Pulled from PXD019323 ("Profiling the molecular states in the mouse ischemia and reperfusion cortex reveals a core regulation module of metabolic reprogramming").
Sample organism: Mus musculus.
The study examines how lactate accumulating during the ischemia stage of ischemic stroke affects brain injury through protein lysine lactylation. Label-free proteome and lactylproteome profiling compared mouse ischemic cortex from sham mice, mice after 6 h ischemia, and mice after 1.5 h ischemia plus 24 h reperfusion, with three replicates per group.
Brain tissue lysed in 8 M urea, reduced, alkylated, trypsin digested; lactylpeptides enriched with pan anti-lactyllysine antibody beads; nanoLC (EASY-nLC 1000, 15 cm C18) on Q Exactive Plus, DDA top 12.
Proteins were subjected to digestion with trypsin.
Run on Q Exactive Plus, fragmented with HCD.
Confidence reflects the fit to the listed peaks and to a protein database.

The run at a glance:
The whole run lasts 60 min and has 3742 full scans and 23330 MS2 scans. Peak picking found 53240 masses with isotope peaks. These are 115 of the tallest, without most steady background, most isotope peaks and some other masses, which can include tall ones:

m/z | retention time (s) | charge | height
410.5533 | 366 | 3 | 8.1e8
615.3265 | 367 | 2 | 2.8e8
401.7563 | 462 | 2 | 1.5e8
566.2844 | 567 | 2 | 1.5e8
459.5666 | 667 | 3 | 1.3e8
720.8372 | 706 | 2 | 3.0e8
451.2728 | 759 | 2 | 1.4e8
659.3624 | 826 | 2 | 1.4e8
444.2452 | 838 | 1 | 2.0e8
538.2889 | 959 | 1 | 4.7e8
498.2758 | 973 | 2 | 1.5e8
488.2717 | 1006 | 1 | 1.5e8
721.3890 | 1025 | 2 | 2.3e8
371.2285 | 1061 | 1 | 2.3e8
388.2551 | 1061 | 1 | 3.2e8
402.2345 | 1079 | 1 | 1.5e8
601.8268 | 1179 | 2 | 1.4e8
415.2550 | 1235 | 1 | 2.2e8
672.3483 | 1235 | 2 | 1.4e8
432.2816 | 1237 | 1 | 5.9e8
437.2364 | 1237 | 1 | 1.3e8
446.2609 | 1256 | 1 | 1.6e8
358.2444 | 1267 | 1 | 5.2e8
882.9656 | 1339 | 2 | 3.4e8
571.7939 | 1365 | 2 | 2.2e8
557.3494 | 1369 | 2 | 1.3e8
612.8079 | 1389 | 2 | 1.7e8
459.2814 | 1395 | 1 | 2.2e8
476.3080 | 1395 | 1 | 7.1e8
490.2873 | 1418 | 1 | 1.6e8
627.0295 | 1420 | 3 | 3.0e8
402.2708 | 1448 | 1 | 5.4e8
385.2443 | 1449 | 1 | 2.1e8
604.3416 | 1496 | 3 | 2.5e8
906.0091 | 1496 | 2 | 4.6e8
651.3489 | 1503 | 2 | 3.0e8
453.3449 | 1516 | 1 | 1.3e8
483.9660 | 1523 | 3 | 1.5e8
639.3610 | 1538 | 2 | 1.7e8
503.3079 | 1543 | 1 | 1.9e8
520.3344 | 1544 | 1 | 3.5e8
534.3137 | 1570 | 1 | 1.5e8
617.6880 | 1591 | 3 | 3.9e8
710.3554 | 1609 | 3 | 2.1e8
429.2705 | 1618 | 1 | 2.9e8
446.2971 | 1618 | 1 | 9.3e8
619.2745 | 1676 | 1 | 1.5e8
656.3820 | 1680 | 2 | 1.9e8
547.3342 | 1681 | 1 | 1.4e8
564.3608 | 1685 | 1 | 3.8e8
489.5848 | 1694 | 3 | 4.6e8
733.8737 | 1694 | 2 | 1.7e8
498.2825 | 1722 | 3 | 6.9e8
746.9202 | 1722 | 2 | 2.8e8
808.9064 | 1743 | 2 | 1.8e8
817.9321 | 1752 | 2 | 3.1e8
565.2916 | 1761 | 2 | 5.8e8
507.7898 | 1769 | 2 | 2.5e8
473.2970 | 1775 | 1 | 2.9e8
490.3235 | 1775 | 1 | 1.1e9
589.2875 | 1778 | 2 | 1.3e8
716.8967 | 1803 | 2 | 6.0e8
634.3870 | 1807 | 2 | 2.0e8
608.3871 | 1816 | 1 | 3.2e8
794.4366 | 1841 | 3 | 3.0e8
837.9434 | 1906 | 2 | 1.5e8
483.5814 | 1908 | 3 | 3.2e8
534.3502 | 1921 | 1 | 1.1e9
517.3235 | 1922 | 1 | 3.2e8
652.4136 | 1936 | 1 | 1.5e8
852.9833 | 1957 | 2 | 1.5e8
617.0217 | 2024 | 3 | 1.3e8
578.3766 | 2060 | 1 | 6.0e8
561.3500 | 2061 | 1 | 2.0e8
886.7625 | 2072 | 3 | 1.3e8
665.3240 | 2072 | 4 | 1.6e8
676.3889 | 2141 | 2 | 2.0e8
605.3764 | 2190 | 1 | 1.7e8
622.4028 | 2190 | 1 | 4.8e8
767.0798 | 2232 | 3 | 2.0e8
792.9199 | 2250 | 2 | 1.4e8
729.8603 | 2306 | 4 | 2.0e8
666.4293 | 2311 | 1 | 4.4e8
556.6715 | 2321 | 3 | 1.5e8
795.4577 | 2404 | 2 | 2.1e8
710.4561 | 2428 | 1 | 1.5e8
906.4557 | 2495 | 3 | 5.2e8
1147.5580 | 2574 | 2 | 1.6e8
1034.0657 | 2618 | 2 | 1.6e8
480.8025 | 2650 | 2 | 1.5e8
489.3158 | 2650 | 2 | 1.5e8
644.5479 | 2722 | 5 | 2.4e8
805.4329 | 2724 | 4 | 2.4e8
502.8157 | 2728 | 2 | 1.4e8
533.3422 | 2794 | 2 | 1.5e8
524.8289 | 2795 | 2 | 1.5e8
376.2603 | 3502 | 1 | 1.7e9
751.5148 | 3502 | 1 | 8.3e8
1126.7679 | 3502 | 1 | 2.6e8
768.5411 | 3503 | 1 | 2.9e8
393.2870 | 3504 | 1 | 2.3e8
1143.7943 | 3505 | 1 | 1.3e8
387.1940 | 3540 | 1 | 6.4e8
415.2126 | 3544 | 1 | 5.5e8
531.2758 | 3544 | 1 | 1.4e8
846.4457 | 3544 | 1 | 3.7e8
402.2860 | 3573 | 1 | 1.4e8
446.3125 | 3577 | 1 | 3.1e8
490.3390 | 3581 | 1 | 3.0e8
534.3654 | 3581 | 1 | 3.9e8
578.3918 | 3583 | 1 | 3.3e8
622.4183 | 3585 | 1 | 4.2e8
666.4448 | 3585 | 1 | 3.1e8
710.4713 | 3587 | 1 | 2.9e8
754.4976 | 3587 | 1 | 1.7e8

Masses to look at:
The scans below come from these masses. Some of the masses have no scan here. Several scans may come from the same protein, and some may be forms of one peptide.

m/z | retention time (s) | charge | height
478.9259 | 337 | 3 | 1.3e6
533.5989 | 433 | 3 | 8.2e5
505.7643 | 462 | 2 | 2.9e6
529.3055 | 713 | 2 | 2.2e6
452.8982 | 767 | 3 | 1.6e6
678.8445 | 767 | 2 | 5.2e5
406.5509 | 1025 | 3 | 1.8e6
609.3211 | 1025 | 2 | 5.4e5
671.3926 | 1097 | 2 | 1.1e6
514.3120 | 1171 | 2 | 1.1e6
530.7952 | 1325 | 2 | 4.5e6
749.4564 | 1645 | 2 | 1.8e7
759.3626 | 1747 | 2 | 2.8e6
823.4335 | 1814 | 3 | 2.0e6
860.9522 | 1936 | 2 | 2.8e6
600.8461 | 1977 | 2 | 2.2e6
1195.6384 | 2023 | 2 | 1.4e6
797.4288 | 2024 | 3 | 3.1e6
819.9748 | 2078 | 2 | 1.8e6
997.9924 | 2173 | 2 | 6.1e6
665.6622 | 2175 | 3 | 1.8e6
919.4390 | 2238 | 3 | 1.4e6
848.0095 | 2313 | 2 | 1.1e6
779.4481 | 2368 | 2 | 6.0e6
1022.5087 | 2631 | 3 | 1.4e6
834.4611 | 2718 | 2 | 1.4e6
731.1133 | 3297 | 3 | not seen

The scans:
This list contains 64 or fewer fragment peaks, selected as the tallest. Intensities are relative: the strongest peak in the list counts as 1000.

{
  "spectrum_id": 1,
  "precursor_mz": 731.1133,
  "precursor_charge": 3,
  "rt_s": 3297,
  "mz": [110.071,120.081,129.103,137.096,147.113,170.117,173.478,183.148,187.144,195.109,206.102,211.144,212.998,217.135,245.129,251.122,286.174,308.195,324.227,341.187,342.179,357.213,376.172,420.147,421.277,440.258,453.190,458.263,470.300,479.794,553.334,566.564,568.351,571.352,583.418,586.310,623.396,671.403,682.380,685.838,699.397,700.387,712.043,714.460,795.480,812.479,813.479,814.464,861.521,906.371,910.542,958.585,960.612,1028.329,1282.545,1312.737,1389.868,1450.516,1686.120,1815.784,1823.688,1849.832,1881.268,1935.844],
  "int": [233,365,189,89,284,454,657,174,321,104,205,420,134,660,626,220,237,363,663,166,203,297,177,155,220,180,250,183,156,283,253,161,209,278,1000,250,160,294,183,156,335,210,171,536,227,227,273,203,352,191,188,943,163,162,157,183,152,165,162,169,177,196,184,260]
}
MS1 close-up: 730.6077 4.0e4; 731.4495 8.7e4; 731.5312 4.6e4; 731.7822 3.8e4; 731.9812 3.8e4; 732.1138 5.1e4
Candidate peptides:
* LTAAK[hydroxyisobutyryl]LEPPLIPFMPLLIK (fairly high)
Explained peaks: 147.113 -> y1, 187.144 -> y3++, 583.418 -> y5, 714.460 -> y6, 861.521 -> y7, 958.585 -> y8, 479.794 -> y8++, 286.174 -> b3, 357.213 -> b4, 571.352 -> b5, 813.479 -> b7, 910.542 -> b8, 129.103 -> y1-H2O, 553.334 -> b5-H2O, 308.195 -> internal-PPL, 324.227 -> internal-PLI, 376.172 -> internal-PFM, 458.263 -> internal-TAAK[hydroxyisobutyryl], 470.300 -> internal-AAK[hydroxyisobutyryl]L, 568.351 -> internal-PLIPF, 586.310 -> internal-PFMPL, 120.081 -> F immonium

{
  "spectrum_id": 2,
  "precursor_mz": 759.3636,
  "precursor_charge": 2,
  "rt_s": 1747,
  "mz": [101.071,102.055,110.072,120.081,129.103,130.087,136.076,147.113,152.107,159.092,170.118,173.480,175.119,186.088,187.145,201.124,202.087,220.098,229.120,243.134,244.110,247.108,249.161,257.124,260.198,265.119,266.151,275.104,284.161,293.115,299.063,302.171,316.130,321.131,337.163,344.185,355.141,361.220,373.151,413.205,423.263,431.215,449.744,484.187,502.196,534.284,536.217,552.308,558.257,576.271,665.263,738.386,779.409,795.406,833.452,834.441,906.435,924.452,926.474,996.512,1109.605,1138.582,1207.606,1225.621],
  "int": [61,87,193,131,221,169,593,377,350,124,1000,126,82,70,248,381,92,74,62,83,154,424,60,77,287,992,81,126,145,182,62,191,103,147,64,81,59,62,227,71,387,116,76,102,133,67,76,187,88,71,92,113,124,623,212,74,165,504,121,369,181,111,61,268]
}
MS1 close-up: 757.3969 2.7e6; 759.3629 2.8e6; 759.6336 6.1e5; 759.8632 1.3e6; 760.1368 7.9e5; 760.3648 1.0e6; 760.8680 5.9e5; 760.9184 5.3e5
Candidate peptides:
* EYSK[hydroxyisobutyryl]EGWEYLK (fairly high)
Explained peaks: 147.113 -> y1, 260.198 -> y2, 423.263 -> y3, 552.308 -> y4, 738.386 -> y5, 795.406 -> y6, 924.452 -> y7, 1138.582 -> y8, 1225.621 -> y9, 293.115 -> b2, 129.103 -> y1-H2O, 130.087 -> y1-NH3, 906.435 -> y7-H2O, 1207.606 -> y9-H2O, 275.104 -> b2-H2O, 576.271 -> b4-H2O, 102.055 -> a1, 265.119 -> a2, 244.110 -> internal-GW, 284.161 -> internal-SK[hydroxyisobutyryl]-H2O, 302.171 -> internal-SK[hydroxyisobutyryl], 316.130 -> internal-WE, 344.185 -> internal-K[hydroxyisobutyryl]E, 355.141 -> internal-EGW-H2O, 373.151 -> internal-EGW, 413.205 -> internal-SK[hydroxyisobutyryl]E-H2O, 431.215 -> internal-SK[hydroxyisobutyryl]E, 502.196 -> internal-EGWE, 536.217 -> internal-GWEY, 136.076 -> Y immonium, 159.092 -> W immonium

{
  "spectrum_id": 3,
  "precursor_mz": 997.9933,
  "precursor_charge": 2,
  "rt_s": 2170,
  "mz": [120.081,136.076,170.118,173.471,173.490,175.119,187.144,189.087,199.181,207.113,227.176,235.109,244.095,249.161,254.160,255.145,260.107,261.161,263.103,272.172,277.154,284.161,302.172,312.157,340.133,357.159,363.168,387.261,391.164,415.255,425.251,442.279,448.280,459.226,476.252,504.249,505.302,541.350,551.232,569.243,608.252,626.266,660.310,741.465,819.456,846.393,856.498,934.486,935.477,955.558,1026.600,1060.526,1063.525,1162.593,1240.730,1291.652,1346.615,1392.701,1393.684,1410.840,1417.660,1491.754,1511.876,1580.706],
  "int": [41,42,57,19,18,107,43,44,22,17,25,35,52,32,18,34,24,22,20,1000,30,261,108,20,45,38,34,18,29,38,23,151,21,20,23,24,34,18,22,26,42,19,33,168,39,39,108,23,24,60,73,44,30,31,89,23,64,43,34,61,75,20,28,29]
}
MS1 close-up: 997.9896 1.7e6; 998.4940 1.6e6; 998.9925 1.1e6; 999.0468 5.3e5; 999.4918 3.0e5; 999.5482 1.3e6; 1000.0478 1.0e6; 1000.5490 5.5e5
Candidate peptides:
* STILYAGNDK[hydroxyisobutyryl]WC[Carbamidomethyl]LDPR (fairly high)
Explained peaks: 175.119 -> y1, 272.172 -> y2, 660.310 -> y5, 846.393 -> y6, 1060.526 -> y7, 1346.615 -> y10, 1417.660 -> y11, 1580.706 -> y12, 189.087 -> b2, 302.172 -> b3, 415.255 -> b4, 254.160 -> y2-H2O, 255.145 -> y2-NH3, 284.161 -> b3-H2O, 387.261 -> a4, 199.181 -> internal-IL-CO, 207.113 -> internal-YA-CO, 227.176 -> internal-IL, 235.109 -> internal-YA, 249.161 -> internal-LY-CO, 277.154 -> internal-LY, 136.076 -> Y immonium

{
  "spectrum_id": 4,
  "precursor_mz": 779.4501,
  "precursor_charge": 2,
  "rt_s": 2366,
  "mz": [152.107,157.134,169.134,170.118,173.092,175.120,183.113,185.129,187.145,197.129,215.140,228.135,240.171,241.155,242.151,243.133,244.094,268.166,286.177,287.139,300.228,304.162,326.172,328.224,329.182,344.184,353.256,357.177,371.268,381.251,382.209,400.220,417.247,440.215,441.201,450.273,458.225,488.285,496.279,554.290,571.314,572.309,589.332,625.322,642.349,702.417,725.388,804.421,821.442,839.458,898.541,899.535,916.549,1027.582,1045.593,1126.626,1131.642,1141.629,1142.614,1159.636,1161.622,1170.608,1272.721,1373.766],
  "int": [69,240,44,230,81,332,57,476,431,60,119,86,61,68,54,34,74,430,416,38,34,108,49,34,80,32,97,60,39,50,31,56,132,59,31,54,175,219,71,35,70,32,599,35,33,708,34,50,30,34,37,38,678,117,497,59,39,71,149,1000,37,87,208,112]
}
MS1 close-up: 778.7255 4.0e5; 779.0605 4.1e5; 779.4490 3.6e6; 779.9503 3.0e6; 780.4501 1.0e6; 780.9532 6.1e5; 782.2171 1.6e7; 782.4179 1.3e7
Candidate peptides:
* LATLNEK[hydroxyisobutyryl]LTALER (fairly high)
Explained peaks: 175.120 -> y1, 304.162 -> y2, 417.247 -> y3, 488.285 -> y4, 589.332 -> y5, 702.417 -> y6, 916.549 -> y7, 1045.593 -> y8, 1159.636 -> y9, 1272.721 -> y10, 1373.766 -> y11, 185.129 -> b2, 286.177 -> b3, 642.349 -> b6, 287.139 -> y2-NH3, 400.220 -> y3-NH3, 572.309 -> y5-NH3, 898.541 -> y7-H2O, 1027.582 -> y8-H2O, 1142.614 -> y9-NH3, 268.166 -> b3-H2O, 381.251 -> b4-H2O, 496.279 -> b5-NH3, 625.322 -> b6-NH3, 839.458 -> b7-NH3, 157.134 -> a2, 173.092 -> internal-AT, 187.145 -> internal-TL-CO, 197.129 -> internal-TL-H2O, 215.140 -> internal-TL, 228.135 -> internal-LN, 243.133 -> internal-LE, 244.094 -> internal-NE, 300.228 -> internal-K[hydroxyisobutyryl]L-CO, 326.172 -> internal-EK[hydroxyisobutyryl]-H2O, 328.224 -> internal-K[hydroxyisobutyryl]L, 329.182 -> internal-TLN, 344.184 -> internal-EK[hydroxyisobutyryl], 357.177 -> internal-LNE, 440.215 -> internal-NEK[hydroxyisobutyryl]-H2O, 458.225 -> internal-NEK[hydroxyisobutyryl], 571.314 -> internal-LNEK[hydroxyisobutyryl]

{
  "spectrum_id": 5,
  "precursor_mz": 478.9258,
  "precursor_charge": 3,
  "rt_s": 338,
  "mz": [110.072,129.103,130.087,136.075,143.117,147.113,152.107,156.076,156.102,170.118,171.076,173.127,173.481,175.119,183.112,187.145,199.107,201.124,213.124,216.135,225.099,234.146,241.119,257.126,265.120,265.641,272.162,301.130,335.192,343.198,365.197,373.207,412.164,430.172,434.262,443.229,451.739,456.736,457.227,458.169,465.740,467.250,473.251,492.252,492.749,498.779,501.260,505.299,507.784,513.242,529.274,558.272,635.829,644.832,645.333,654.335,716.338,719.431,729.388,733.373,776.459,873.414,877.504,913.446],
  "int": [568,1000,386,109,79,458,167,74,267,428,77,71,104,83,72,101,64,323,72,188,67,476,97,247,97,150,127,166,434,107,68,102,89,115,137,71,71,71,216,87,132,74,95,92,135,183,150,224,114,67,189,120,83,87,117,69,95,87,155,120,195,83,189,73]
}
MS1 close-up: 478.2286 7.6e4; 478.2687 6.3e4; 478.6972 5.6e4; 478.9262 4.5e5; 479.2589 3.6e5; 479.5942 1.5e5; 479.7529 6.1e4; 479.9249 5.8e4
Candidate peptides:
* KEYHTGK[hydroxyisobutyryl]AVTSK (fairly high)
Explained peaks: 147.113 -> y1, 234.146 -> y2, 335.192 -> y3, 434.262 -> y4, 505.299 -> y5, 719.431 -> y6, 776.459 -> y7, 877.504 -> y8, 507.784 -> y9++, 558.272 -> b4, 716.338 -> b6, 465.740 -> b7++, 501.260 -> b8++, 644.832 -> b11++, 129.103 -> y1-H2O, 130.087 -> y1-NH3, 216.135 -> y2-H2O, 498.779 -> y9-H2O++, 241.119 -> b2-NH3, 913.446 -> b7-NH3, 456.736 -> b7-H2O++, 457.227 -> b7-NH3++, 492.252 -> b8-H2O++, 492.749 -> b8-NH3++, 635.829 -> b11-H2O++, 473.251 -> p-NH3+++, 183.112 -> internal-VT-H2O, 201.124 -> internal-VT, 272.162 -> internal-GK[hydroxyisobutyryl], 301.130 -> internal-YH, 343.198 -> internal-GK[hydroxyisobutyryl]A, 373.207 -> internal-TGK[hydroxyisobutyryl], 412.164 -> internal-EYH-H2O, 430.172 -> internal-EYH, 110.072 -> H immonium, 136.075 -> Y immonium, 645.333 -> b11++ M+1

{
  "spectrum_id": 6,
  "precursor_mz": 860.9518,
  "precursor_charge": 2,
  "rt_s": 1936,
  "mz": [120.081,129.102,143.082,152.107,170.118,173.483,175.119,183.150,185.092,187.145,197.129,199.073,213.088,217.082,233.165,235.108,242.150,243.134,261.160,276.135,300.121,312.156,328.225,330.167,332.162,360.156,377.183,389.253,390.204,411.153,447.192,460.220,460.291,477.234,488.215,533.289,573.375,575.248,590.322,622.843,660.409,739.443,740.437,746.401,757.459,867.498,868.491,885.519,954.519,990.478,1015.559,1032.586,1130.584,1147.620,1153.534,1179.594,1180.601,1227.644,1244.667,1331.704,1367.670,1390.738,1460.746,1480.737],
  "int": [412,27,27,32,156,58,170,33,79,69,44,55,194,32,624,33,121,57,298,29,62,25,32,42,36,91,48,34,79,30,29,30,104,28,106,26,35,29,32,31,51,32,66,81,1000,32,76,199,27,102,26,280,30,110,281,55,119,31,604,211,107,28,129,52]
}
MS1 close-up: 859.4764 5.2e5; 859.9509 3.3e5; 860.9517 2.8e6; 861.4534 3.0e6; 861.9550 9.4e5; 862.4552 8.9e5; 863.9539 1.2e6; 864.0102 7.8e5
Candidate peptides:
* FLESPDFQPSIAK[hydroxyisobutyryl]R (fairly high)
Explained peaks: 175.119 -> y1, 389.253 -> y2, 460.291 -> y3, 573.375 -> y4, 660.409 -> y5, 757.459 -> y6, 885.519 -> y7, 1032.586 -> y8, 1147.620 -> y9, 1244.667 -> y10, 622.843 -> y10++, 1331.704 -> y11, 1460.746 -> y12, 261.160 -> b2, 390.204 -> b3, 477.234 -> b4, 739.443 -> y6-H2O, 740.437 -> y6-NH3, 867.498 -> y7-H2O, 868.491 -> y7-NH3, 1015.559 -> y8-NH3, 1130.584 -> y9-NH3, 1227.644 -> y10-NH3, 233.165 -> a2, 185.092 -> internal-SP, 199.073 -> internal-ES-H2O, 213.088 -> internal-PD, 217.082 -> internal-ES, 243.134 -> internal-LE, 276.135 -> internal-FQ, 300.121 -> internal-SPD, 312.156 -> internal-LES-H2O, 330.167 -> internal-LES, 360.156 -> internal-PDF, 447.192 -> internal-SPDF, 460.220 -> internal-FQPS, 488.215 -> internal-PDFQ, 120.081 -> F immonium

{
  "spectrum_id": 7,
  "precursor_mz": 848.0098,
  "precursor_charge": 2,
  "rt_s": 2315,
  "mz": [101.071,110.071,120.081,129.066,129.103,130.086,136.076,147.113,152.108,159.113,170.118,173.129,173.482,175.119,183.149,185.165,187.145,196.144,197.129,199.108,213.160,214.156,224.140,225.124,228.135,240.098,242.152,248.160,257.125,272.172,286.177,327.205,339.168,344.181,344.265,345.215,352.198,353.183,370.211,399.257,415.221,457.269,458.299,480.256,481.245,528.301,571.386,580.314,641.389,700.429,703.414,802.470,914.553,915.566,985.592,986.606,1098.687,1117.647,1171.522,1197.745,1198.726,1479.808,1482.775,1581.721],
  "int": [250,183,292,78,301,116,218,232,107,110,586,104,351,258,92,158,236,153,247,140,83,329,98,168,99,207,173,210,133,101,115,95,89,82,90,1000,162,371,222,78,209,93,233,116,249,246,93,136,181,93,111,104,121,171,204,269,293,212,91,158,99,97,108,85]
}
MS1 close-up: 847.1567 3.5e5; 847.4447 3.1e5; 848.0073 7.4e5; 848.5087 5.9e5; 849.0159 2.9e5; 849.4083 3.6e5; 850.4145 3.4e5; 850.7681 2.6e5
Candidate peptides:
* QLQQVIAK[hydroxyisobutyryl]ELLPTK (fairly high)
Explained peaks: 147.113 -> y1, 248.160 -> y2, 345.215 -> y3, 458.299 -> y4, 571.386 -> y5, 700.429 -> y6, 914.553 -> y7, 985.592 -> y8, 1098.687 -> y9, 1197.745 -> y10, 242.152 -> b2, 370.211 -> b3, 129.103 -> y1-H2O, 130.086 -> y1-NH3, 327.205 -> y3-H2O, 224.140 -> b2-H2O, 225.124 -> b2-NH3, 352.198 -> b3-H2O, 353.183 -> b3-NH3, 480.256 -> b4-H2O, 481.245 -> b4-NH3, 580.314 -> b5-NH3, 101.071 -> a1, 214.156 -> a2, 185.165 -> internal-VI-CO, 199.108 -> internal-PT, 213.160 -> internal-VI, 228.135 -> internal-QV, 257.125 -> internal-QQ, 286.177 -> internal-AK[hydroxyisobutyryl], 344.181 -> internal-K[hydroxyisobutyryl]E, 415.221 -> internal-AK[hydroxyisobutyryl]E, 457.269 -> internal-K[hydroxyisobutyryl]EL, 528.301 -> internal-IAK[hydroxyisobutyryl]E

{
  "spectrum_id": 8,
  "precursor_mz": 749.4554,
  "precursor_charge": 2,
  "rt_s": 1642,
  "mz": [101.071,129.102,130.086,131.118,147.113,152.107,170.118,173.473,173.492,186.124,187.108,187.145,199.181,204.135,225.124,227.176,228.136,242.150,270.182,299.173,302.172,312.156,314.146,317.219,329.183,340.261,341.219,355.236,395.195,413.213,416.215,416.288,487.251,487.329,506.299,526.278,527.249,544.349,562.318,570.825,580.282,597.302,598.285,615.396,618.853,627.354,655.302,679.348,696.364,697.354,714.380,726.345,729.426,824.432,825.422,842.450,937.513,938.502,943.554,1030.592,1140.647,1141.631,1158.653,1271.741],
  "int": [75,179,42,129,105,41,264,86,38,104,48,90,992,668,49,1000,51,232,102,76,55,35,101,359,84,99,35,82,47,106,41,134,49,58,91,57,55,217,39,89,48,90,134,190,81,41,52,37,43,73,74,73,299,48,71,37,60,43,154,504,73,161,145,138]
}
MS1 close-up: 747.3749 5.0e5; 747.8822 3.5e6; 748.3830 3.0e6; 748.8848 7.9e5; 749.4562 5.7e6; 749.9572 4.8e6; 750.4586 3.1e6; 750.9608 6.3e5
Candidate peptides:
* ILLQSK[hydroxyisobutyryl]NAGAVIGK (fairly high)
Explained peaks: 147.113 -> y1, 204.135 -> y2, 317.219 -> y3, 416.288 -> y4, 487.329 -> y5, 544.349 -> y6, 729.426 -> y8, 943.554 -> y9, 1030.592 -> y10, 1158.653 -> y11, 1271.741 -> y12, 227.176 -> b2, 340.261 -> b3, 506.299 -> b9++, 129.102 -> y1-H2O, 130.086 -> y1-NH3, 186.124 -> y2-H2O, 187.108 -> y2-NH3, 1140.647 -> y11-H2O, 1141.631 -> y11-NH3, 570.825 -> y11-H2O++, 199.181 -> a2, 228.136 -> internal-GAV, 242.150 -> internal-LQ, 270.182 -> internal-VIG, 299.173 -> internal-AGAV, 302.172 -> internal-SK[hydroxyisobutyryl], 314.146 -> internal-NAGA, 329.183 -> internal-K[hydroxyisobutyryl]N, 341.219 -> internal-GAVI, 355.236 -> internal-LLQ, 416.215 -> internal-SK[hydroxyisobutyryl]N, 487.251 -> internal-SK[hydroxyisobutyryl]NA, 101.071 -> Q immonium

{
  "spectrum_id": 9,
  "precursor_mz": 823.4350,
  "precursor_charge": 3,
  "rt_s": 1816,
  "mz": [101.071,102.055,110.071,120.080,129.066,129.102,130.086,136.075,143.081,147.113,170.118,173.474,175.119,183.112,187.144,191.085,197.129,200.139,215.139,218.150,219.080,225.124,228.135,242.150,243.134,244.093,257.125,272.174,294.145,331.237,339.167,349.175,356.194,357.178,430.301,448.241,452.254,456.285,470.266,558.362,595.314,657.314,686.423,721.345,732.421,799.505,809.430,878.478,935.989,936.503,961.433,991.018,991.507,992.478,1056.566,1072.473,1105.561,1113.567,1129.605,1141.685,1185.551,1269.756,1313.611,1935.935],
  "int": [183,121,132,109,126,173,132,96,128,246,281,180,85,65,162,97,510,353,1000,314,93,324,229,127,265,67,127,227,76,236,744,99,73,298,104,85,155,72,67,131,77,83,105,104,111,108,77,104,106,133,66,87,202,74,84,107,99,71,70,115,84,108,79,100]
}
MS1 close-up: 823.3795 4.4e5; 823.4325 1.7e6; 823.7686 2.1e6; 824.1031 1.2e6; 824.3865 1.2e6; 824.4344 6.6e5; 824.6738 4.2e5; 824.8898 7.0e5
Candidate peptides:
* EINLQDYEGHQK[hydroxyisobutyryl]QLQQVIAK (fairly high)
Explained peaks: 147.113 -> y1, 218.150 -> y2, 331.237 -> y3, 430.301 -> y4, 558.362 -> y5, 686.423 -> y6, 799.505 -> y7, 1141.685 -> y9, 1269.756 -> y10, 732.421 -> y12++, 878.478 -> y14++, 935.989 -> y15++, 1056.566 -> y17++, 1113.567 -> y18++, 243.134 -> b2, 357.178 -> b3, 470.266 -> b4, 129.102 -> y1-H2O, 130.086 -> y1-NH3, 200.139 -> y2-H2O, 991.018 -> y16-H2O++, 991.507 -> y16-NH3++, 225.124 -> b2-H2O, 339.167 -> b3-H2O, 452.254 -> b4-H2O, 102.055 -> a1, 215.139 -> a2, 228.135 -> internal-IN, 242.150 -> internal-LQ, 244.093 -> internal-QD, 257.125 -> internal-QQ, 356.194 -> internal-NLQ, 456.285 -> internal-K[hydroxyisobutyryl]QL, 101.071 -> Q immonium, 110.071 -> H immonium, 136.075 -> Y immonium

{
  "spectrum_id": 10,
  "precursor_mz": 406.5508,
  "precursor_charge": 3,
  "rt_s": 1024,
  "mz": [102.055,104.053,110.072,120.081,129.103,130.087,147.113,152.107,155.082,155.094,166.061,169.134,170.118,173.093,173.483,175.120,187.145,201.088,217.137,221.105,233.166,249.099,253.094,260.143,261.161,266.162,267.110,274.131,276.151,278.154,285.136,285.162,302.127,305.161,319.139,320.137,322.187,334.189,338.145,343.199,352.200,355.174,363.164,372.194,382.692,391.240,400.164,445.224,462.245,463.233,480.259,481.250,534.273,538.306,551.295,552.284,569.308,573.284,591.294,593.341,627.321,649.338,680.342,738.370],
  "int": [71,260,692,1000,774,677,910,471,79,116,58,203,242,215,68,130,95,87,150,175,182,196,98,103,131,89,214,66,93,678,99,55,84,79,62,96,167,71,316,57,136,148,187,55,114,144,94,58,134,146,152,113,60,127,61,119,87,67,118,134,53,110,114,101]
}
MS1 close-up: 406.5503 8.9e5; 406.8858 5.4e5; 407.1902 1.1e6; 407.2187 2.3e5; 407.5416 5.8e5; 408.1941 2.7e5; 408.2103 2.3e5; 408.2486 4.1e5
Candidate peptides:
* AEHK[hydroxyisobutyryl]QFLMK (fairly high)
Explained peaks: 147.113 -> y1, 278.154 -> y2, 391.240 -> y3, 538.306 -> y4, 201.088 -> b2, 338.145 -> b3, 552.284 -> b4, 680.342 -> b5, 129.103 -> y1-H2O, 130.087 -> y1-NH3, 260.143 -> y2-H2O, 649.338 -> y5-NH3, 320.137 -> b3-H2O, 534.273 -> b4-H2O, 173.093 -> a2, 233.166 -> internal-FL-CO, 249.099 -> internal-EH-H2O, 261.161 -> internal-FL, 267.110 -> internal-EH, 343.199 -> internal-K[hydroxyisobutyryl]Q, 352.200 -> internal-HK[hydroxyisobutyryl], 480.259 -> internal-HK[hydroxyisobutyryl]Q, 102.055 -> E immonium, 104.053 -> M immonium, 110.072 -> H immonium, 120.081 -> F immonium

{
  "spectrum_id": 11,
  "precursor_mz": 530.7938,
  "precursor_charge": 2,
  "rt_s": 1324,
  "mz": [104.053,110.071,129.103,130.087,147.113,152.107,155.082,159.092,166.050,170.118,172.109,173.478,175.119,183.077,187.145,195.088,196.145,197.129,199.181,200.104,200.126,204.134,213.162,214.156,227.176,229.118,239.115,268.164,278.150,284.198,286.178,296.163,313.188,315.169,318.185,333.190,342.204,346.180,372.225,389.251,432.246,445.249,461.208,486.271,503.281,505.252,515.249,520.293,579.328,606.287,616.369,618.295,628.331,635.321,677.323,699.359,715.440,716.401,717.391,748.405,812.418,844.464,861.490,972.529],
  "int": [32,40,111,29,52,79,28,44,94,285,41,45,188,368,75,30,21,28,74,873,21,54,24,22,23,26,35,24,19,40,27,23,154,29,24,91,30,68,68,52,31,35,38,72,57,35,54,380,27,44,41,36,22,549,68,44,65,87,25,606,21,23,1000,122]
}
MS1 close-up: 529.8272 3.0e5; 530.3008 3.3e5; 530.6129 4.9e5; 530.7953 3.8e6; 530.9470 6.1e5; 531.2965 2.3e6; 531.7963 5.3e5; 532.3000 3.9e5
Candidate peptides:
* AQLIDMK[hydroxyisobutyryl]R (fairly high)
Explained peaks: 175.119 -> y1, 389.251 -> y2, 520.293 -> y3, 635.321 -> y4, 748.405 -> y5, 861.490 -> y6, 200.104 -> b2, 313.188 -> b3, 372.225 -> y2-NH3, 618.295 -> y4-NH3, 844.464 -> y6-NH3, 972.529 -> y7-NH3, 486.271 -> y7-H2O++, 183.077 -> b2-NH3, 296.163 -> b3-NH3, 172.109 -> a2, 199.181 -> internal-LI-CO, 227.176 -> internal-LI, 229.118 -> internal-ID, 318.185 -> internal-MK[hydroxyisobutyryl]-CO, 342.204 -> internal-LID, 346.180 -> internal-MK[hydroxyisobutyryl], 461.208 -> internal-DMK[hydroxyisobutyryl], 104.053 -> M immonium

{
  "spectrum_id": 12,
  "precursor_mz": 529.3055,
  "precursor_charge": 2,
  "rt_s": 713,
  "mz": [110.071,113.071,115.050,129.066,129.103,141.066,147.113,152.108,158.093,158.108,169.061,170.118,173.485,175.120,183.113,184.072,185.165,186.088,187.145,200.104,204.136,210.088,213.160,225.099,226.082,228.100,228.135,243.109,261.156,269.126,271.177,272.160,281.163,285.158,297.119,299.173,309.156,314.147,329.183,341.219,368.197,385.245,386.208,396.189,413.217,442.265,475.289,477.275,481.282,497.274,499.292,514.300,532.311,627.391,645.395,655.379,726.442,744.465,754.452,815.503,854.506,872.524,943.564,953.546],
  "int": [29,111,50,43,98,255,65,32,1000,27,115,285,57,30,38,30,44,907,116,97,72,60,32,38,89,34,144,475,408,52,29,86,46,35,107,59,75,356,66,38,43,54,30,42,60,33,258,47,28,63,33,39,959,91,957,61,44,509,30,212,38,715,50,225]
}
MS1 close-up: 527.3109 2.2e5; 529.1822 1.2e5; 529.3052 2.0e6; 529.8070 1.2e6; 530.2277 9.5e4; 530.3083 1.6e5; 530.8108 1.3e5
Candidate peptides:
* NAGAVIGK[hydroxyisobutyryl]GGK (fairly high)
Explained peaks: 147.113 -> y1, 204.136 -> y2, 261.156 -> y3, 475.289 -> y4, 532.311 -> y5, 645.395 -> y6, 744.465 -> y7, 815.503 -> y8, 872.524 -> y9, 943.564 -> y10, 186.088 -> b2, 243.109 -> b3, 314.147 -> b4, 413.217 -> b5, 129.103 -> y1-H2O, 169.061 -> b2-NH3, 225.099 -> b3-H2O, 226.082 -> b3-NH3, 297.119 -> b4-NH3, 396.189 -> b5-NH3, 158.093 -> a2, 115.050 -> internal-GG, 129.066 -> internal-AG, 185.165 -> internal-VI-CO, 200.104 -> internal-AGA, 213.160 -> internal-VI, 228.135 -> internal-GAV, 272.160 -> internal-GK[hydroxyisobutyryl], 299.173 -> internal-AGAV, 329.183 -> internal-GK[hydroxyisobutyryl]G, 341.219 -> internal-GAVI, 385.245 -> internal-IGK[hydroxyisobutyryl], 386.208 -> internal-GK[hydroxyisobutyryl]GG, 442.265 -> internal-IGK[hydroxyisobutyryl]G

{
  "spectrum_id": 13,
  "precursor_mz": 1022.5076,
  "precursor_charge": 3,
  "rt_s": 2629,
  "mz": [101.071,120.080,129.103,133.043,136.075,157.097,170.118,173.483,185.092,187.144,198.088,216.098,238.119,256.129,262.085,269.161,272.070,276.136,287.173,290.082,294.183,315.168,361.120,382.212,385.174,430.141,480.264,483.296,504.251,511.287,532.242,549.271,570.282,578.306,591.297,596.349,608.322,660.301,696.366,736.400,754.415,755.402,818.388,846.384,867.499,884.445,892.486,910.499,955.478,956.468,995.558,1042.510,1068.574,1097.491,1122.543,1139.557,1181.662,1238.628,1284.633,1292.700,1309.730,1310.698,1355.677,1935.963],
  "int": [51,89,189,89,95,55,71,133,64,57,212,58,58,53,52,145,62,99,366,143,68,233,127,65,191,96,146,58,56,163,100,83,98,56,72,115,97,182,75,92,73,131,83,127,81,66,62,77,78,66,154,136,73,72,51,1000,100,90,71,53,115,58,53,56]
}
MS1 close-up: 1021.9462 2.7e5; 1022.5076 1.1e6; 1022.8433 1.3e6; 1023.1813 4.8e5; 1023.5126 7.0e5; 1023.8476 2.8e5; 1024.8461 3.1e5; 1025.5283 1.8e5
Candidate peptides:
* GTGVPVGQK[hydroxyisobutyryl]GTLQC[Carbamidomethyl]EASAVPSAEFQWFK (fairly high)
Explained peaks: 294.183 -> y2, 480.264 -> y3, 608.322 -> y4, 755.402 -> y5, 884.445 -> y6, 955.478 -> y7, 1042.510 -> y8, 1139.557 -> y9, 570.282 -> y9++, 1238.628 -> y10, 216.098 -> b3, 315.168 -> b4, 511.287 -> b6, 696.366 -> b8, 910.499 -> b9, 1068.574 -> b11, 1181.662 -> b12, 1309.730 -> b13, 129.103 -> y1-H2O, 591.297 -> y4-NH3, 1122.543 -> y9-NH3, 198.088 -> b3-H2O, 892.486 -> b9-H2O, 1292.700 -> b13-NH3, 1284.633 -> b25-H2O++, 287.173 -> a4, 483.296 -> a6, 157.097 -> internal-GV, 185.092 -> internal-PS, 238.119 -> internal-PSA-H2O, 256.129 -> internal-PSA, 262.085 -> internal-C[Carbamidomethyl]E-CO, 272.070 -> internal-C[Carbamidomethyl]E-H2O, 276.136 -> internal-FQ, 290.082 -> internal-C[Carbamidomethyl]E, 361.120 -> internal-C[Carbamidomethyl]EA, 382.212 -> internal-PVGQ, 385.174 -> internal-PSAE, 532.242 -> internal-PSAEF, 660.301 -> internal-PSAEFQ, 101.071 -> Q immonium, 120.080 -> F immonium, 133.043 -> C(cam) immonium

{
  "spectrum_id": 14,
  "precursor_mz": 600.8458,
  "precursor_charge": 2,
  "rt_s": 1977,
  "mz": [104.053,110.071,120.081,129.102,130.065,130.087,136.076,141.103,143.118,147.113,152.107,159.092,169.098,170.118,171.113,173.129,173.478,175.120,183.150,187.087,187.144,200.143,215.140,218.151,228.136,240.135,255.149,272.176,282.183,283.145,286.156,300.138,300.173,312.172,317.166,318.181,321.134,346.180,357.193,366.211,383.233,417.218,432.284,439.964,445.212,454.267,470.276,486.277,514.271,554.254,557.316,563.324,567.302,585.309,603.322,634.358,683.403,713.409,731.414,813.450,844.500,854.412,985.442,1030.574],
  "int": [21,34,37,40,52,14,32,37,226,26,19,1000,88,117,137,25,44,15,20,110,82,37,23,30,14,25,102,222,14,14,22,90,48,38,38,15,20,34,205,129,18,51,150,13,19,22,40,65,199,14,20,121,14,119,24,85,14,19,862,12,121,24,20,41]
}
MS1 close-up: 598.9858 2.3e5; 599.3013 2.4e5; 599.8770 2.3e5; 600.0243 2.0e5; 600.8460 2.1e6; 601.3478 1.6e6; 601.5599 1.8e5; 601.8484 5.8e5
Candidate peptides:
* AVWLPAMK[hydroxyisobutyryl]AK (fairly high)
Explained peaks: 147.113 -> y1, 218.151 -> y2, 432.284 -> y3, 563.324 -> y4, 634.358 -> y5, 731.414 -> y6, 366.211 -> y6++, 844.500 -> y7, 1030.574 -> y8, 171.113 -> b2, 357.193 -> b3, 470.276 -> b4, 129.102 -> y1-H2O, 130.087 -> y1-NH3, 143.118 -> a2, 141.103 -> internal-PA-CO, 169.098 -> internal-PA, 272.176 -> internal-WL-CO, 282.183 -> internal-LPA, 286.156 -> internal-VW, 300.138 -> internal-PAM, 300.173 -> internal-WL, 346.180 -> internal-MK[hydroxyisobutyryl], 417.218 -> internal-AMK[hydroxyisobutyryl], 514.271 -> internal-PAMK[hydroxyisobutyryl], 585.309 -> internal-PAMK[hydroxyisobutyryl]A, 104.053 -> M immonium, 159.092 -> W immonium

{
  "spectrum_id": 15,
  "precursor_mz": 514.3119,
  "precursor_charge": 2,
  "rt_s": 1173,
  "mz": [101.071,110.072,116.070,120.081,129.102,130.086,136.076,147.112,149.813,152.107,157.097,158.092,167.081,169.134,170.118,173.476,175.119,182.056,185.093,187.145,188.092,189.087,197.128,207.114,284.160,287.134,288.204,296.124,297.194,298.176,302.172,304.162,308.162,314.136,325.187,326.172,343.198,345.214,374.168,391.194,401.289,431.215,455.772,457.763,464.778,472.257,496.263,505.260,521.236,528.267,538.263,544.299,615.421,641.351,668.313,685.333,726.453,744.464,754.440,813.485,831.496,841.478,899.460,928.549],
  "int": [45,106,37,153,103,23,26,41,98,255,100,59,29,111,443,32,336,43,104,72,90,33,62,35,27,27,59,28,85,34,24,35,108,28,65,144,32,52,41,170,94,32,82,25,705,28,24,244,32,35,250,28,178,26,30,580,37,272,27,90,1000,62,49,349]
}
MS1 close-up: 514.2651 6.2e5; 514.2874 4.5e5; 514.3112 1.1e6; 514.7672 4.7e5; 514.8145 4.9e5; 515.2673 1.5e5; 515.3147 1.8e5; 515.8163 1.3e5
Candidate peptides:
* VPSEK[hydroxyisobutyryl]ILR (fairly high)
Explained peaks: 175.119 -> y1, 288.204 -> y2, 401.289 -> y3, 615.421 -> y4, 744.464 -> y5, 831.496 -> y6, 928.549 -> y7, 464.778 -> y7++, 197.128 -> b2, 284.160 -> b3, 158.092 -> y1-NH3, 726.453 -> y5-H2O, 813.485 -> y6-H2O, 455.772 -> y7-H2O++, 169.134 -> a2, 157.097 -> internal-PS-CO, 167.081 -> internal-PS-H2O, 185.093 -> internal-PS, 296.124 -> internal-PSE-H2O, 314.136 -> internal-PSE, 431.215 -> internal-SEK[hydroxyisobutyryl], 528.267 -> internal-PSEK[hydroxyisobutyryl], 544.299 -> internal-SEK[hydroxyisobutyryl]I, 641.351 -> internal-PSEK[hydroxyisobutyryl]I, 754.440 -> internal-PSEK[hydroxyisobutyryl]IL

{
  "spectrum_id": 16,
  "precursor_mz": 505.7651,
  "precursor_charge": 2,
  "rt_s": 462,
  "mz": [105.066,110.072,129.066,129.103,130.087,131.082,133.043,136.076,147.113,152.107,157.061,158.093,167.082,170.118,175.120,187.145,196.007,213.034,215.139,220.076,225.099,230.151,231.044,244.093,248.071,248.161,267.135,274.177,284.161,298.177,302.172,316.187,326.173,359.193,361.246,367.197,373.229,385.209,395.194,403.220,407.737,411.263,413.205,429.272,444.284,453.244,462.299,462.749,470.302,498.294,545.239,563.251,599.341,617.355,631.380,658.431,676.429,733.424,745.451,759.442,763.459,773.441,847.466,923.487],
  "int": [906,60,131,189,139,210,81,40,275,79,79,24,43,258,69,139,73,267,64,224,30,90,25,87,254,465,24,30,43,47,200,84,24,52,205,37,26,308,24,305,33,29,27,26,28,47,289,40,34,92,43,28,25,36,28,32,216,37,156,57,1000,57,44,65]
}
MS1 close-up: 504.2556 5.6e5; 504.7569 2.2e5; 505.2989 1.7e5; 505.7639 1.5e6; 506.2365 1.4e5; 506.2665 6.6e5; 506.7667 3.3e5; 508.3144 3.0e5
Candidate peptides:
* SC[Carbamidomethyl]SK[hydroxyisobutyryl]TITK (fairly high)
Explained peaks: 147.113 -> y1, 248.161 -> y2, 361.246 -> y3, 676.429 -> y5, 763.459 -> y6, 923.487 -> y7, 248.071 -> b2, 129.103 -> y1-H2O, 130.087 -> y1-NH3, 230.151 -> y2-H2O, 444.284 -> y4-H2O, 745.451 -> y6-H2O, 373.229 -> y6-H2O++, 453.244 -> y7-H2O++, 220.076 -> a2, 187.145 -> internal-TI-CO, 215.139 -> internal-TI, 274.177 -> internal-SK[hydroxyisobutyryl]-CO, 284.161 -> internal-SK[hydroxyisobutyryl]-H2O, 298.177 -> internal-K[hydroxyisobutyryl]T-H2O, 302.172 -> internal-SK[hydroxyisobutyryl], 316.187 -> internal-K[hydroxyisobutyryl]T, 385.209 -> internal-SK[hydroxyisobutyryl]T-H2O, 403.220 -> internal-SK[hydroxyisobutyryl]T, 411.263 -> internal-K[hydroxyisobutyryl]TI-H2O, 429.272 -> internal-K[hydroxyisobutyryl]TI, 563.251 -> internal-C[Carbamidomethyl]SK[hydroxyisobutyryl]T, 133.043 -> C(cam) immonium

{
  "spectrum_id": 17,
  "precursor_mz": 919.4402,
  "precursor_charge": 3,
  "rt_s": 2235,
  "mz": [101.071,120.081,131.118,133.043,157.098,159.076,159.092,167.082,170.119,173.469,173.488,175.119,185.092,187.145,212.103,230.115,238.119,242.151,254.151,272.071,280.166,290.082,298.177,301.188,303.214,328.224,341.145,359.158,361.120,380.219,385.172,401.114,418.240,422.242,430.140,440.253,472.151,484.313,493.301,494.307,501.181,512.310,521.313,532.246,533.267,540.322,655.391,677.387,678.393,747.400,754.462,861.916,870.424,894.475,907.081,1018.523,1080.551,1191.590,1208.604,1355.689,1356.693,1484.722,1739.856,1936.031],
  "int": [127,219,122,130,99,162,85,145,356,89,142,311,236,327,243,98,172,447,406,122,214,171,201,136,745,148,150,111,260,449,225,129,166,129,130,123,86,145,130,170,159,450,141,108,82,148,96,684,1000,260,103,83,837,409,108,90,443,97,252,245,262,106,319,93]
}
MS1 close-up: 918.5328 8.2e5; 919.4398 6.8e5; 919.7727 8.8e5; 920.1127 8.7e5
Candidate peptides:
* GTLQC[Carbamidomethyl]EASAVPSAEFQWFK[hydroxyisobutyryl]DDKR (fairly high)
Explained peaks: 175.119 -> y1, 303.214 -> y2, 418.240 -> y3, 533.267 -> y4, 747.400 -> y5, 894.475 -> y6, 1080.551 -> y7, 1208.604 -> y8, 1355.689 -> y9, 1484.722 -> y10, 1739.856 -> y13, 870.424 -> y13++, 159.076 -> b2, 1191.590 -> y8-NH3, 861.916 -> y13-NH3++, 254.151 -> b3-H2O, 212.103 -> internal-ASA-H2O, 230.115 -> internal-ASA, 359.158 -> internal-DDK, 361.120 -> internal-C[Carbamidomethyl]EA, 385.172 -> internal-PSAE, 101.071 -> Q immonium, 120.081 -> F immonium, 133.043 -> C(cam) immonium, 159.092 -> W immonium, 1356.693 -> y9 M+1

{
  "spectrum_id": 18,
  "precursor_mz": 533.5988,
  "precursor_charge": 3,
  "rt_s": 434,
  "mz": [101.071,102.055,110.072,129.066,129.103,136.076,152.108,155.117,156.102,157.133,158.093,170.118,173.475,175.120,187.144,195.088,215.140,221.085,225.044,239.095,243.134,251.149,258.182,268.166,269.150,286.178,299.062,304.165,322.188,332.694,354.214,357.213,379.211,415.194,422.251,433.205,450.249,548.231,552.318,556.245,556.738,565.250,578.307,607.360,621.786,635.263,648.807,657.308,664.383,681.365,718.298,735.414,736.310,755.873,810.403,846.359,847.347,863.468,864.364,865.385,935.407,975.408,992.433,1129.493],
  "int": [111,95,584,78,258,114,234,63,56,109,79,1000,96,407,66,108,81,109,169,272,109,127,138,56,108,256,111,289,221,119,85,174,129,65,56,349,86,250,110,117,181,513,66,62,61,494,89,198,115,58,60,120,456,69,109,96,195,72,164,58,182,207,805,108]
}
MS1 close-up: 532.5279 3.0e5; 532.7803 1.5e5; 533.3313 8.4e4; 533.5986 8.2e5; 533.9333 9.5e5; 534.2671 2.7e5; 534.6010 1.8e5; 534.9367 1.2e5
Candidate peptides:
* AK[hydroxyisobutyryl]ALHGAQTSDEER (fairly high)
Explained peaks: 175.120 -> y1, 304.165 -> y2, 433.205 -> y3, 548.231 -> y4, 635.263 -> y5, 736.310 -> y6, 864.364 -> y7, 935.407 -> y8, 992.433 -> y9, 1129.493 -> y10, 565.250 -> y10++, 621.786 -> y11++, 657.308 -> y12++, 286.178 -> b2, 357.213 -> b3, 607.360 -> b5, 664.383 -> b6, 332.694 -> b6++, 735.414 -> b7, 863.468 -> b8, 158.093 -> y1-NH3, 415.194 -> y3-H2O, 718.298 -> y6-H2O, 846.359 -> y7-H2O, 847.347 -> y7-NH3, 975.408 -> y9-NH3, 556.245 -> y10-H2O++, 556.738 -> y10-NH3++, 755.873 -> y13-NH3++, 268.166 -> b2-H2O, 269.150 -> b2-NH3, 258.182 -> a2, 129.066 -> internal-GA, 195.088 -> internal-HG, 251.149 -> internal-LH, 322.188 -> internal-ALH, 379.211 -> internal-ALHG, 101.071 -> Q immonium, 102.055 -> E immonium, 110.072 -> H immonium

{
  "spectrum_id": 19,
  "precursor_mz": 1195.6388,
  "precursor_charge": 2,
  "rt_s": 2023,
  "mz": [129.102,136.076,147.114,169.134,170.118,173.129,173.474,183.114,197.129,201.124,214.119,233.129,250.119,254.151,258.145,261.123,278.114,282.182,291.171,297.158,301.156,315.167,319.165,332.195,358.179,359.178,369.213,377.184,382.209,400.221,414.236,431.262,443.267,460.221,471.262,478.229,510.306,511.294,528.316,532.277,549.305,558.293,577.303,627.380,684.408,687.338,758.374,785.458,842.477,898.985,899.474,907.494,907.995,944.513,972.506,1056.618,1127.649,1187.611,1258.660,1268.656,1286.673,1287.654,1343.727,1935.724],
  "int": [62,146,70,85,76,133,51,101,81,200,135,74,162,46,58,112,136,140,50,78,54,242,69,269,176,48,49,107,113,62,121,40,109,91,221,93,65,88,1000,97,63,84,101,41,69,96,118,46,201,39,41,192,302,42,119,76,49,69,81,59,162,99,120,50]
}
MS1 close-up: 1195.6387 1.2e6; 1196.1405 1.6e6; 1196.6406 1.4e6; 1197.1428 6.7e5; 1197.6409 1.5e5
Candidate peptides:
* VTVNYPPYISEAK[hydroxyisobutyryl]GTGVPVGQK (fairly high)
Explained peaks: 147.114 -> y1, 332.195 -> y3, 431.262 -> y4, 528.316 -> y5, 627.380 -> y6, 684.408 -> y7, 785.458 -> y8, 842.477 -> y9, 1056.618 -> y10, 1127.649 -> y11, 1343.727 -> y13, 907.494 -> y17++, 201.124 -> b2, 414.236 -> b4, 577.303 -> b5, 129.102 -> y1-H2O, 258.145 -> y2-NH3, 315.167 -> y3-NH3, 511.294 -> y5-NH3, 898.985 -> y17-NH3++, 183.114 -> b2-H2O, 282.182 -> b3-H2O, 173.129 -> a2, 549.305 -> a5, 169.134 -> internal-VP-CO, 197.129 -> internal-VP, 214.119 -> internal-VN, 233.129 -> internal-YP-CO, 250.119 -> internal-NY-CO, 254.151 -> internal-GVP, 261.123 -> internal-YP, 278.114 -> internal-NY, 358.179 -> internal-YPP, 377.184 -> internal-VNY, 382.209 -> internal-PVGQ, 471.262 -> internal-PPYI, 478.229 -> internal-TVNY, 558.293 -> internal-PPYIS, 687.338 -> internal-PPYISE, 136.076 -> Y immonium, 907.995 -> y17++ M+1

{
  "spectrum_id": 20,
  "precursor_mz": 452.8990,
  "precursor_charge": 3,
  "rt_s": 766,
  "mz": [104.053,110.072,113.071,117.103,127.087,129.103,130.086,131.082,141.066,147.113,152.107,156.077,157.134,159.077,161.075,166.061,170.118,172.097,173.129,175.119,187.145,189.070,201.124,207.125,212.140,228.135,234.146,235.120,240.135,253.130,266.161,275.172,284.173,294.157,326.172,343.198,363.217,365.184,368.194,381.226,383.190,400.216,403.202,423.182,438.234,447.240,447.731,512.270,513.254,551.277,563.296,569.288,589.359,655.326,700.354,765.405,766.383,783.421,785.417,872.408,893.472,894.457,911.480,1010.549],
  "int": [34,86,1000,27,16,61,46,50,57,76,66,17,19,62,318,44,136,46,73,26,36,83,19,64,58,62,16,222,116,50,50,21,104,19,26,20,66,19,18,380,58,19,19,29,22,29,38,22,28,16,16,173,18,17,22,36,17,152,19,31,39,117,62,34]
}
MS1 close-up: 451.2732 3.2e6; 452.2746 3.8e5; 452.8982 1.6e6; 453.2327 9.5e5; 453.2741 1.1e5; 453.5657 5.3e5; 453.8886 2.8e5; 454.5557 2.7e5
Candidate peptides:
* GMGTVQK[hydroxyisobutyryl]GMPHK (fairly high)
Explained peaks: 147.113 -> y1, 284.173 -> y2, 381.226 -> y3, 512.270 -> y4, 569.288 -> y5, 783.421 -> y6, 911.480 -> y7, 1010.549 -> y8, 189.070 -> b2, 129.103 -> y1-H2O, 130.086 -> y1-NH3, 266.161 -> y2-H2O, 363.217 -> y3-H2O, 894.457 -> y7-NH3, 447.731 -> y7-NH3++, 161.075 -> a2, 403.202 -> internal-K[hydroxyisobutyryl]GM, 423.182 -> internal-GMPH, 104.053 -> M immonium, 110.072 -> H immonium

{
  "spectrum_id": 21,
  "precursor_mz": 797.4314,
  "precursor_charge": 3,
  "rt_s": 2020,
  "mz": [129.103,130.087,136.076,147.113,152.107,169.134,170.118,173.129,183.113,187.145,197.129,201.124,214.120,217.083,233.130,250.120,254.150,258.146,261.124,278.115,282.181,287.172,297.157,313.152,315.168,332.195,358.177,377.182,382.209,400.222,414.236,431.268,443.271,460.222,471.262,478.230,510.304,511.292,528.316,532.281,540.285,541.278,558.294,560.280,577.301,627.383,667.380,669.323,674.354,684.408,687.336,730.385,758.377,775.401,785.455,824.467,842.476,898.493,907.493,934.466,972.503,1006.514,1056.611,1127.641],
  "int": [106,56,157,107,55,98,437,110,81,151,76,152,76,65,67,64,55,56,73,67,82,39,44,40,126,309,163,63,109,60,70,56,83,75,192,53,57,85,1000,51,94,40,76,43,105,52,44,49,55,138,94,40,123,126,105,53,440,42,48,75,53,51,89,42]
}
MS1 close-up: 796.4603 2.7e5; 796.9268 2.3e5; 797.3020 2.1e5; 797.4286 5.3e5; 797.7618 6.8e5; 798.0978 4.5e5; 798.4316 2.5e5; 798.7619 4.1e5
Same neutral mass as scan 19, at another charge and at about the same time. The peaks in common include scan 19's y5, y6, y7, y8, y9, y10, y11 and y17++.
Candidate peptides:
* VTVNYPPYISEAK[hydroxyisobutyryl]GTGVPVGQK (fairly high)
Explained peaks: 147.113 -> y1, 332.195 -> y3, 528.316 -> y5, 627.383 -> y6, 684.408 -> y7, 785.455 -> y8, 842.476 -> y9, 1056.611 -> y10, 1127.641 -> y11, 907.493 -> y17++, 201.124 -> b2, 414.236 -> b4, 577.301 -> b5, 674.354 -> b6, 934.466 -> b8, 129.103 -> y1-H2O, 130.087 -> y1-NH3, 258.146 -> y2-NH3, 315.168 -> y3-NH3, 511.292 -> y5-NH3, 667.380 -> y7-NH3, 824.467 -> y9-H2O, 898.493 -> y17-H2O++, 183.113 -> b2-H2O, 282.181 -> b3-H2O, 173.129 -> a2, 169.134 -> internal-VP-CO, 197.129 -> internal-VP, 214.120 -> internal-VN, 217.083 -> internal-SE, 233.130 -> internal-YP-CO, 250.120 -> internal-NY-CO, 254.150 -> internal-GVP, 261.124 -> internal-YP, 278.115 -> internal-NY, 358.177 -> internal-YPP, 377.182 -> internal-VNY, 382.209 -> internal-PVGQ, 471.262 -> internal-PPYI, 478.230 -> internal-TVNY, 558.294 -> internal-PPYIS, 687.336 -> internal-PPYISE, 136.076 -> Y immonium

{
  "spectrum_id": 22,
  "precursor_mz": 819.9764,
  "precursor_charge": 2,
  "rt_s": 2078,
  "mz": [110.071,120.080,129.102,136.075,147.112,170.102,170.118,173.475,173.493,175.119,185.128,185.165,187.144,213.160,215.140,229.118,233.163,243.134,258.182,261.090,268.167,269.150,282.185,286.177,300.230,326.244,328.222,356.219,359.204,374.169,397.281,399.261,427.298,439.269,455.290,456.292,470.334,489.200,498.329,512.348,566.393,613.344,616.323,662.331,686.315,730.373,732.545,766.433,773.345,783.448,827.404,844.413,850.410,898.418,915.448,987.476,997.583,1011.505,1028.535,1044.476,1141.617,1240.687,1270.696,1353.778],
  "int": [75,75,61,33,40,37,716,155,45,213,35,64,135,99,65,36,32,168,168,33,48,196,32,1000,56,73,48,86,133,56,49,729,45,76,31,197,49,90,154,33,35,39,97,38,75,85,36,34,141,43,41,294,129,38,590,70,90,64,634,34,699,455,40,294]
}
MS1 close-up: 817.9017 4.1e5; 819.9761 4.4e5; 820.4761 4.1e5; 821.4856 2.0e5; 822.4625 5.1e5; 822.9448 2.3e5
Candidate peptides:
* AK[hydroxyisobutyryl]LVILANNC[Carbamidomethyl]PALR (fairly high)
Explained peaks: 175.119 -> y1, 456.292 -> y4, 616.323 -> y5, 730.373 -> y6, 844.413 -> y7, 915.448 -> y8, 1028.535 -> y9, 1141.617 -> y10, 1240.687 -> y11, 1353.778 -> y12, 286.177 -> b2, 399.261 -> b3, 498.329 -> b4, 455.290 -> b8++, 439.269 -> y4-NH3, 898.418 -> y8-NH3, 1011.505 -> y9-NH3, 268.167 -> b2-H2O, 269.150 -> b2-NH3, 258.182 -> a2, 470.334 -> a4, 185.128 -> internal-LA, 185.165 -> internal-LV-CO, 213.160 -> internal-LV, 300.230 -> internal-K[hydroxyisobutyryl]L-CO, 326.244 -> internal-LVI, 328.222 -> internal-K[hydroxyisobutyryl]L, 397.281 -> internal-VILA

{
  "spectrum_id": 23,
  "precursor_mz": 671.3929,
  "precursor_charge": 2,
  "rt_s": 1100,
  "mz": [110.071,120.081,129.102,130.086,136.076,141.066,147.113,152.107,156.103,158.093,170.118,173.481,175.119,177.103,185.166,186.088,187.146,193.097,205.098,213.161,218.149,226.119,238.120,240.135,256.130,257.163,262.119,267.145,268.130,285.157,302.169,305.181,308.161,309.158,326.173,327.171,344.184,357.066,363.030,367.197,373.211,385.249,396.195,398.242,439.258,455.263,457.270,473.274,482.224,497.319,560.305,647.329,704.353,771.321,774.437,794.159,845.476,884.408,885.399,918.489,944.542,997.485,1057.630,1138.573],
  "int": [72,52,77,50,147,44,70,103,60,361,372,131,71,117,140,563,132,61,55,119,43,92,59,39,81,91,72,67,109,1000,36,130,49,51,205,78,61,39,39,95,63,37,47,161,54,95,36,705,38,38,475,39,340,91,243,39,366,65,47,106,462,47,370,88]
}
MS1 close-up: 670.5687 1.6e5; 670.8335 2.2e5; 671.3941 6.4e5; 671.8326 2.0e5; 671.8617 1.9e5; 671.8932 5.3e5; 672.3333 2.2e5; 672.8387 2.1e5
Candidate peptides:
* NAVIVAK[hydroxyisobutyryl]SPASAK (fairly high)
Explained peaks: 147.113 -> y1, 218.149 -> y2, 305.181 -> y3, 473.274 -> y5, 560.305 -> y6, 774.437 -> y7, 845.476 -> y8, 944.542 -> y9, 1057.630 -> y10, 186.088 -> b2, 285.157 -> b3, 398.242 -> b4, 129.102 -> y1-H2O, 130.086 -> y1-NH3, 455.263 -> y5-H2O, 267.145 -> b3-H2O, 268.130 -> b3-NH3, 158.093 -> a2, 257.163 -> a3, 185.166 -> internal-VI-CO, 213.161 -> internal-VI, 238.120 -> internal-SPA-H2O, 256.130 -> internal-SPA, 302.169 -> internal-K[hydroxyisobutyryl]S, 373.211 -> internal-AK[hydroxyisobutyryl]S

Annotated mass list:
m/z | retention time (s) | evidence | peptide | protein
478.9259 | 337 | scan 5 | KEYHTGK[hydroxyisobutyryl]AVTSK | Fga
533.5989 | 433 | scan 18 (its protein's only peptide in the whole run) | AK[hydroxyisobutyryl]ALHGAQTSDEER | Slirp (rests on one peptide)
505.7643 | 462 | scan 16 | SC[Carbamidomethyl]SK[hydroxyisobutyryl]TITK | Fga
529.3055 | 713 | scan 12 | NAGAVIGK[hydroxyisobutyryl]GGK | Hnrnpk
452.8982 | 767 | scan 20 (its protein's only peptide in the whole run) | GMGTVQK[hydroxyisobutyryl]GMPHK | Rpl21 (rests on one peptide)
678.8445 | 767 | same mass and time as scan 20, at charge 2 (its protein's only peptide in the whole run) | GMGTVQK[hydroxyisobutyryl]GMPHK | Rpl21 (rests on one peptide)
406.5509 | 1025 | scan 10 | AEHK[hydroxyisobutyryl]QFLMK | Ppp2r5a
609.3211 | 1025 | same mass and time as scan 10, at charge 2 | AEHK[hydroxyisobutyryl]QFLMK | Ppp2r5a
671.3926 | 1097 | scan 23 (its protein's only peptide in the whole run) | NAVIVAK[hydroxyisobutyryl]SPASAK | Prpsap2 (rests on one peptide)
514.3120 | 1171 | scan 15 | VPSEK[hydroxyisobutyryl]ILR | Rapgef4
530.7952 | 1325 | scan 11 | AQLIDMK[hydroxyisobutyryl]R | Fga
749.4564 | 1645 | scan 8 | ILLQSK[hydroxyisobutyryl]NAGAVIGK | Hnrnpk
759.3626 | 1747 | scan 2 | EYSK[hydroxyisobutyryl]EGWEYLK | Micos13
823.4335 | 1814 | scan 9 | EINLQDYEGHQK[hydroxyisobutyryl]QLQQVIAK | Fga
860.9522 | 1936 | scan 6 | FLESPDFQPSIAK[hydroxyisobutyryl]R | Ppp2r5a
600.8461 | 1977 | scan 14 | AVWLPAMK[hydroxyisobutyryl]AK | Ap1b1
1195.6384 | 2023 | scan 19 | VTVNYPPYISEAK[hydroxyisobutyryl]GTGVPVGQK | Ntm
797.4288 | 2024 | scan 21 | VTVNYPPYISEAK[hydroxyisobutyryl]GTGVPVGQK | Ntm
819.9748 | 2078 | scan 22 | AK[hydroxyisobutyryl]LVILANNC[Carbamidomethyl]PALR | Rpl30
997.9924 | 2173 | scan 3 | STILYAGNDK[hydroxyisobutyryl]WC[Carbamidomethyl]LDPR | Ntm
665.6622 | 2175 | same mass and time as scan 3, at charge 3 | STILYAGNDK[hydroxyisobutyryl]WC[Carbamidomethyl]LDPR | Ntm
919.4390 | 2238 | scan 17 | GTLQC[Carbamidomethyl]EASAVPSAEFQWFK[hydroxyisobutyryl]DDKR | Ntm
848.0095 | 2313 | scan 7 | QLQQVIAK[hydroxyisobutyryl]ELLPTK | Fga
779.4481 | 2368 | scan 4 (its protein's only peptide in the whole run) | LATLNEK[hydroxyisobutyryl]LTALER | Brk1 (rests on one peptide)
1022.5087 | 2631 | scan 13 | GTGVPVGQK[hydroxyisobutyryl]GTLQC[Carbamidomethyl]EASAVPSAEFQWFK | Ntm
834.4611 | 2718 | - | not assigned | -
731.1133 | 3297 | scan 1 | LTAAK[hydroxyisobutyryl]LEPPLIPFMPLLIK | Rapgef4

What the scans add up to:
- Scans 1 and 15: 2 peptides of Rap guanine nucleotide exchange factor 4 (Rapgef4, Q9EQZ6). These scans cover residues 198-205 and 911-929 of its 1011 residues.
- Scans 3, 13, 17, 19 and 21: 4 peptides of Neurotrimin (Ntm, Q99PJ0). These scans cover residues 72-87 and 217-261 of its 344 residues.
- Scans 5, 7, 9, 11 and 16: 5 peptides of Fibrinogen alpha chain (Fga, E9PV24). These scans cover residues 162-169, 192-217, 373-384 and 407-414 of its 789 residues.
- Scans 6 and 10: 2 peptides of Serine/threonine-protein phosphatase 2A 56 kDa regulatory subunit alpha isoform (Ppp2r5a, Q6PD03). These scans cover residues 169-182 and 266-274 of its 486 residues.
- Scans 8 and 12: 2 peptides of Heterogeneous nuclear ribonucleoprotein K (Hnrnpk, P61979). These scans cover residues 47-63 of its 463 residues.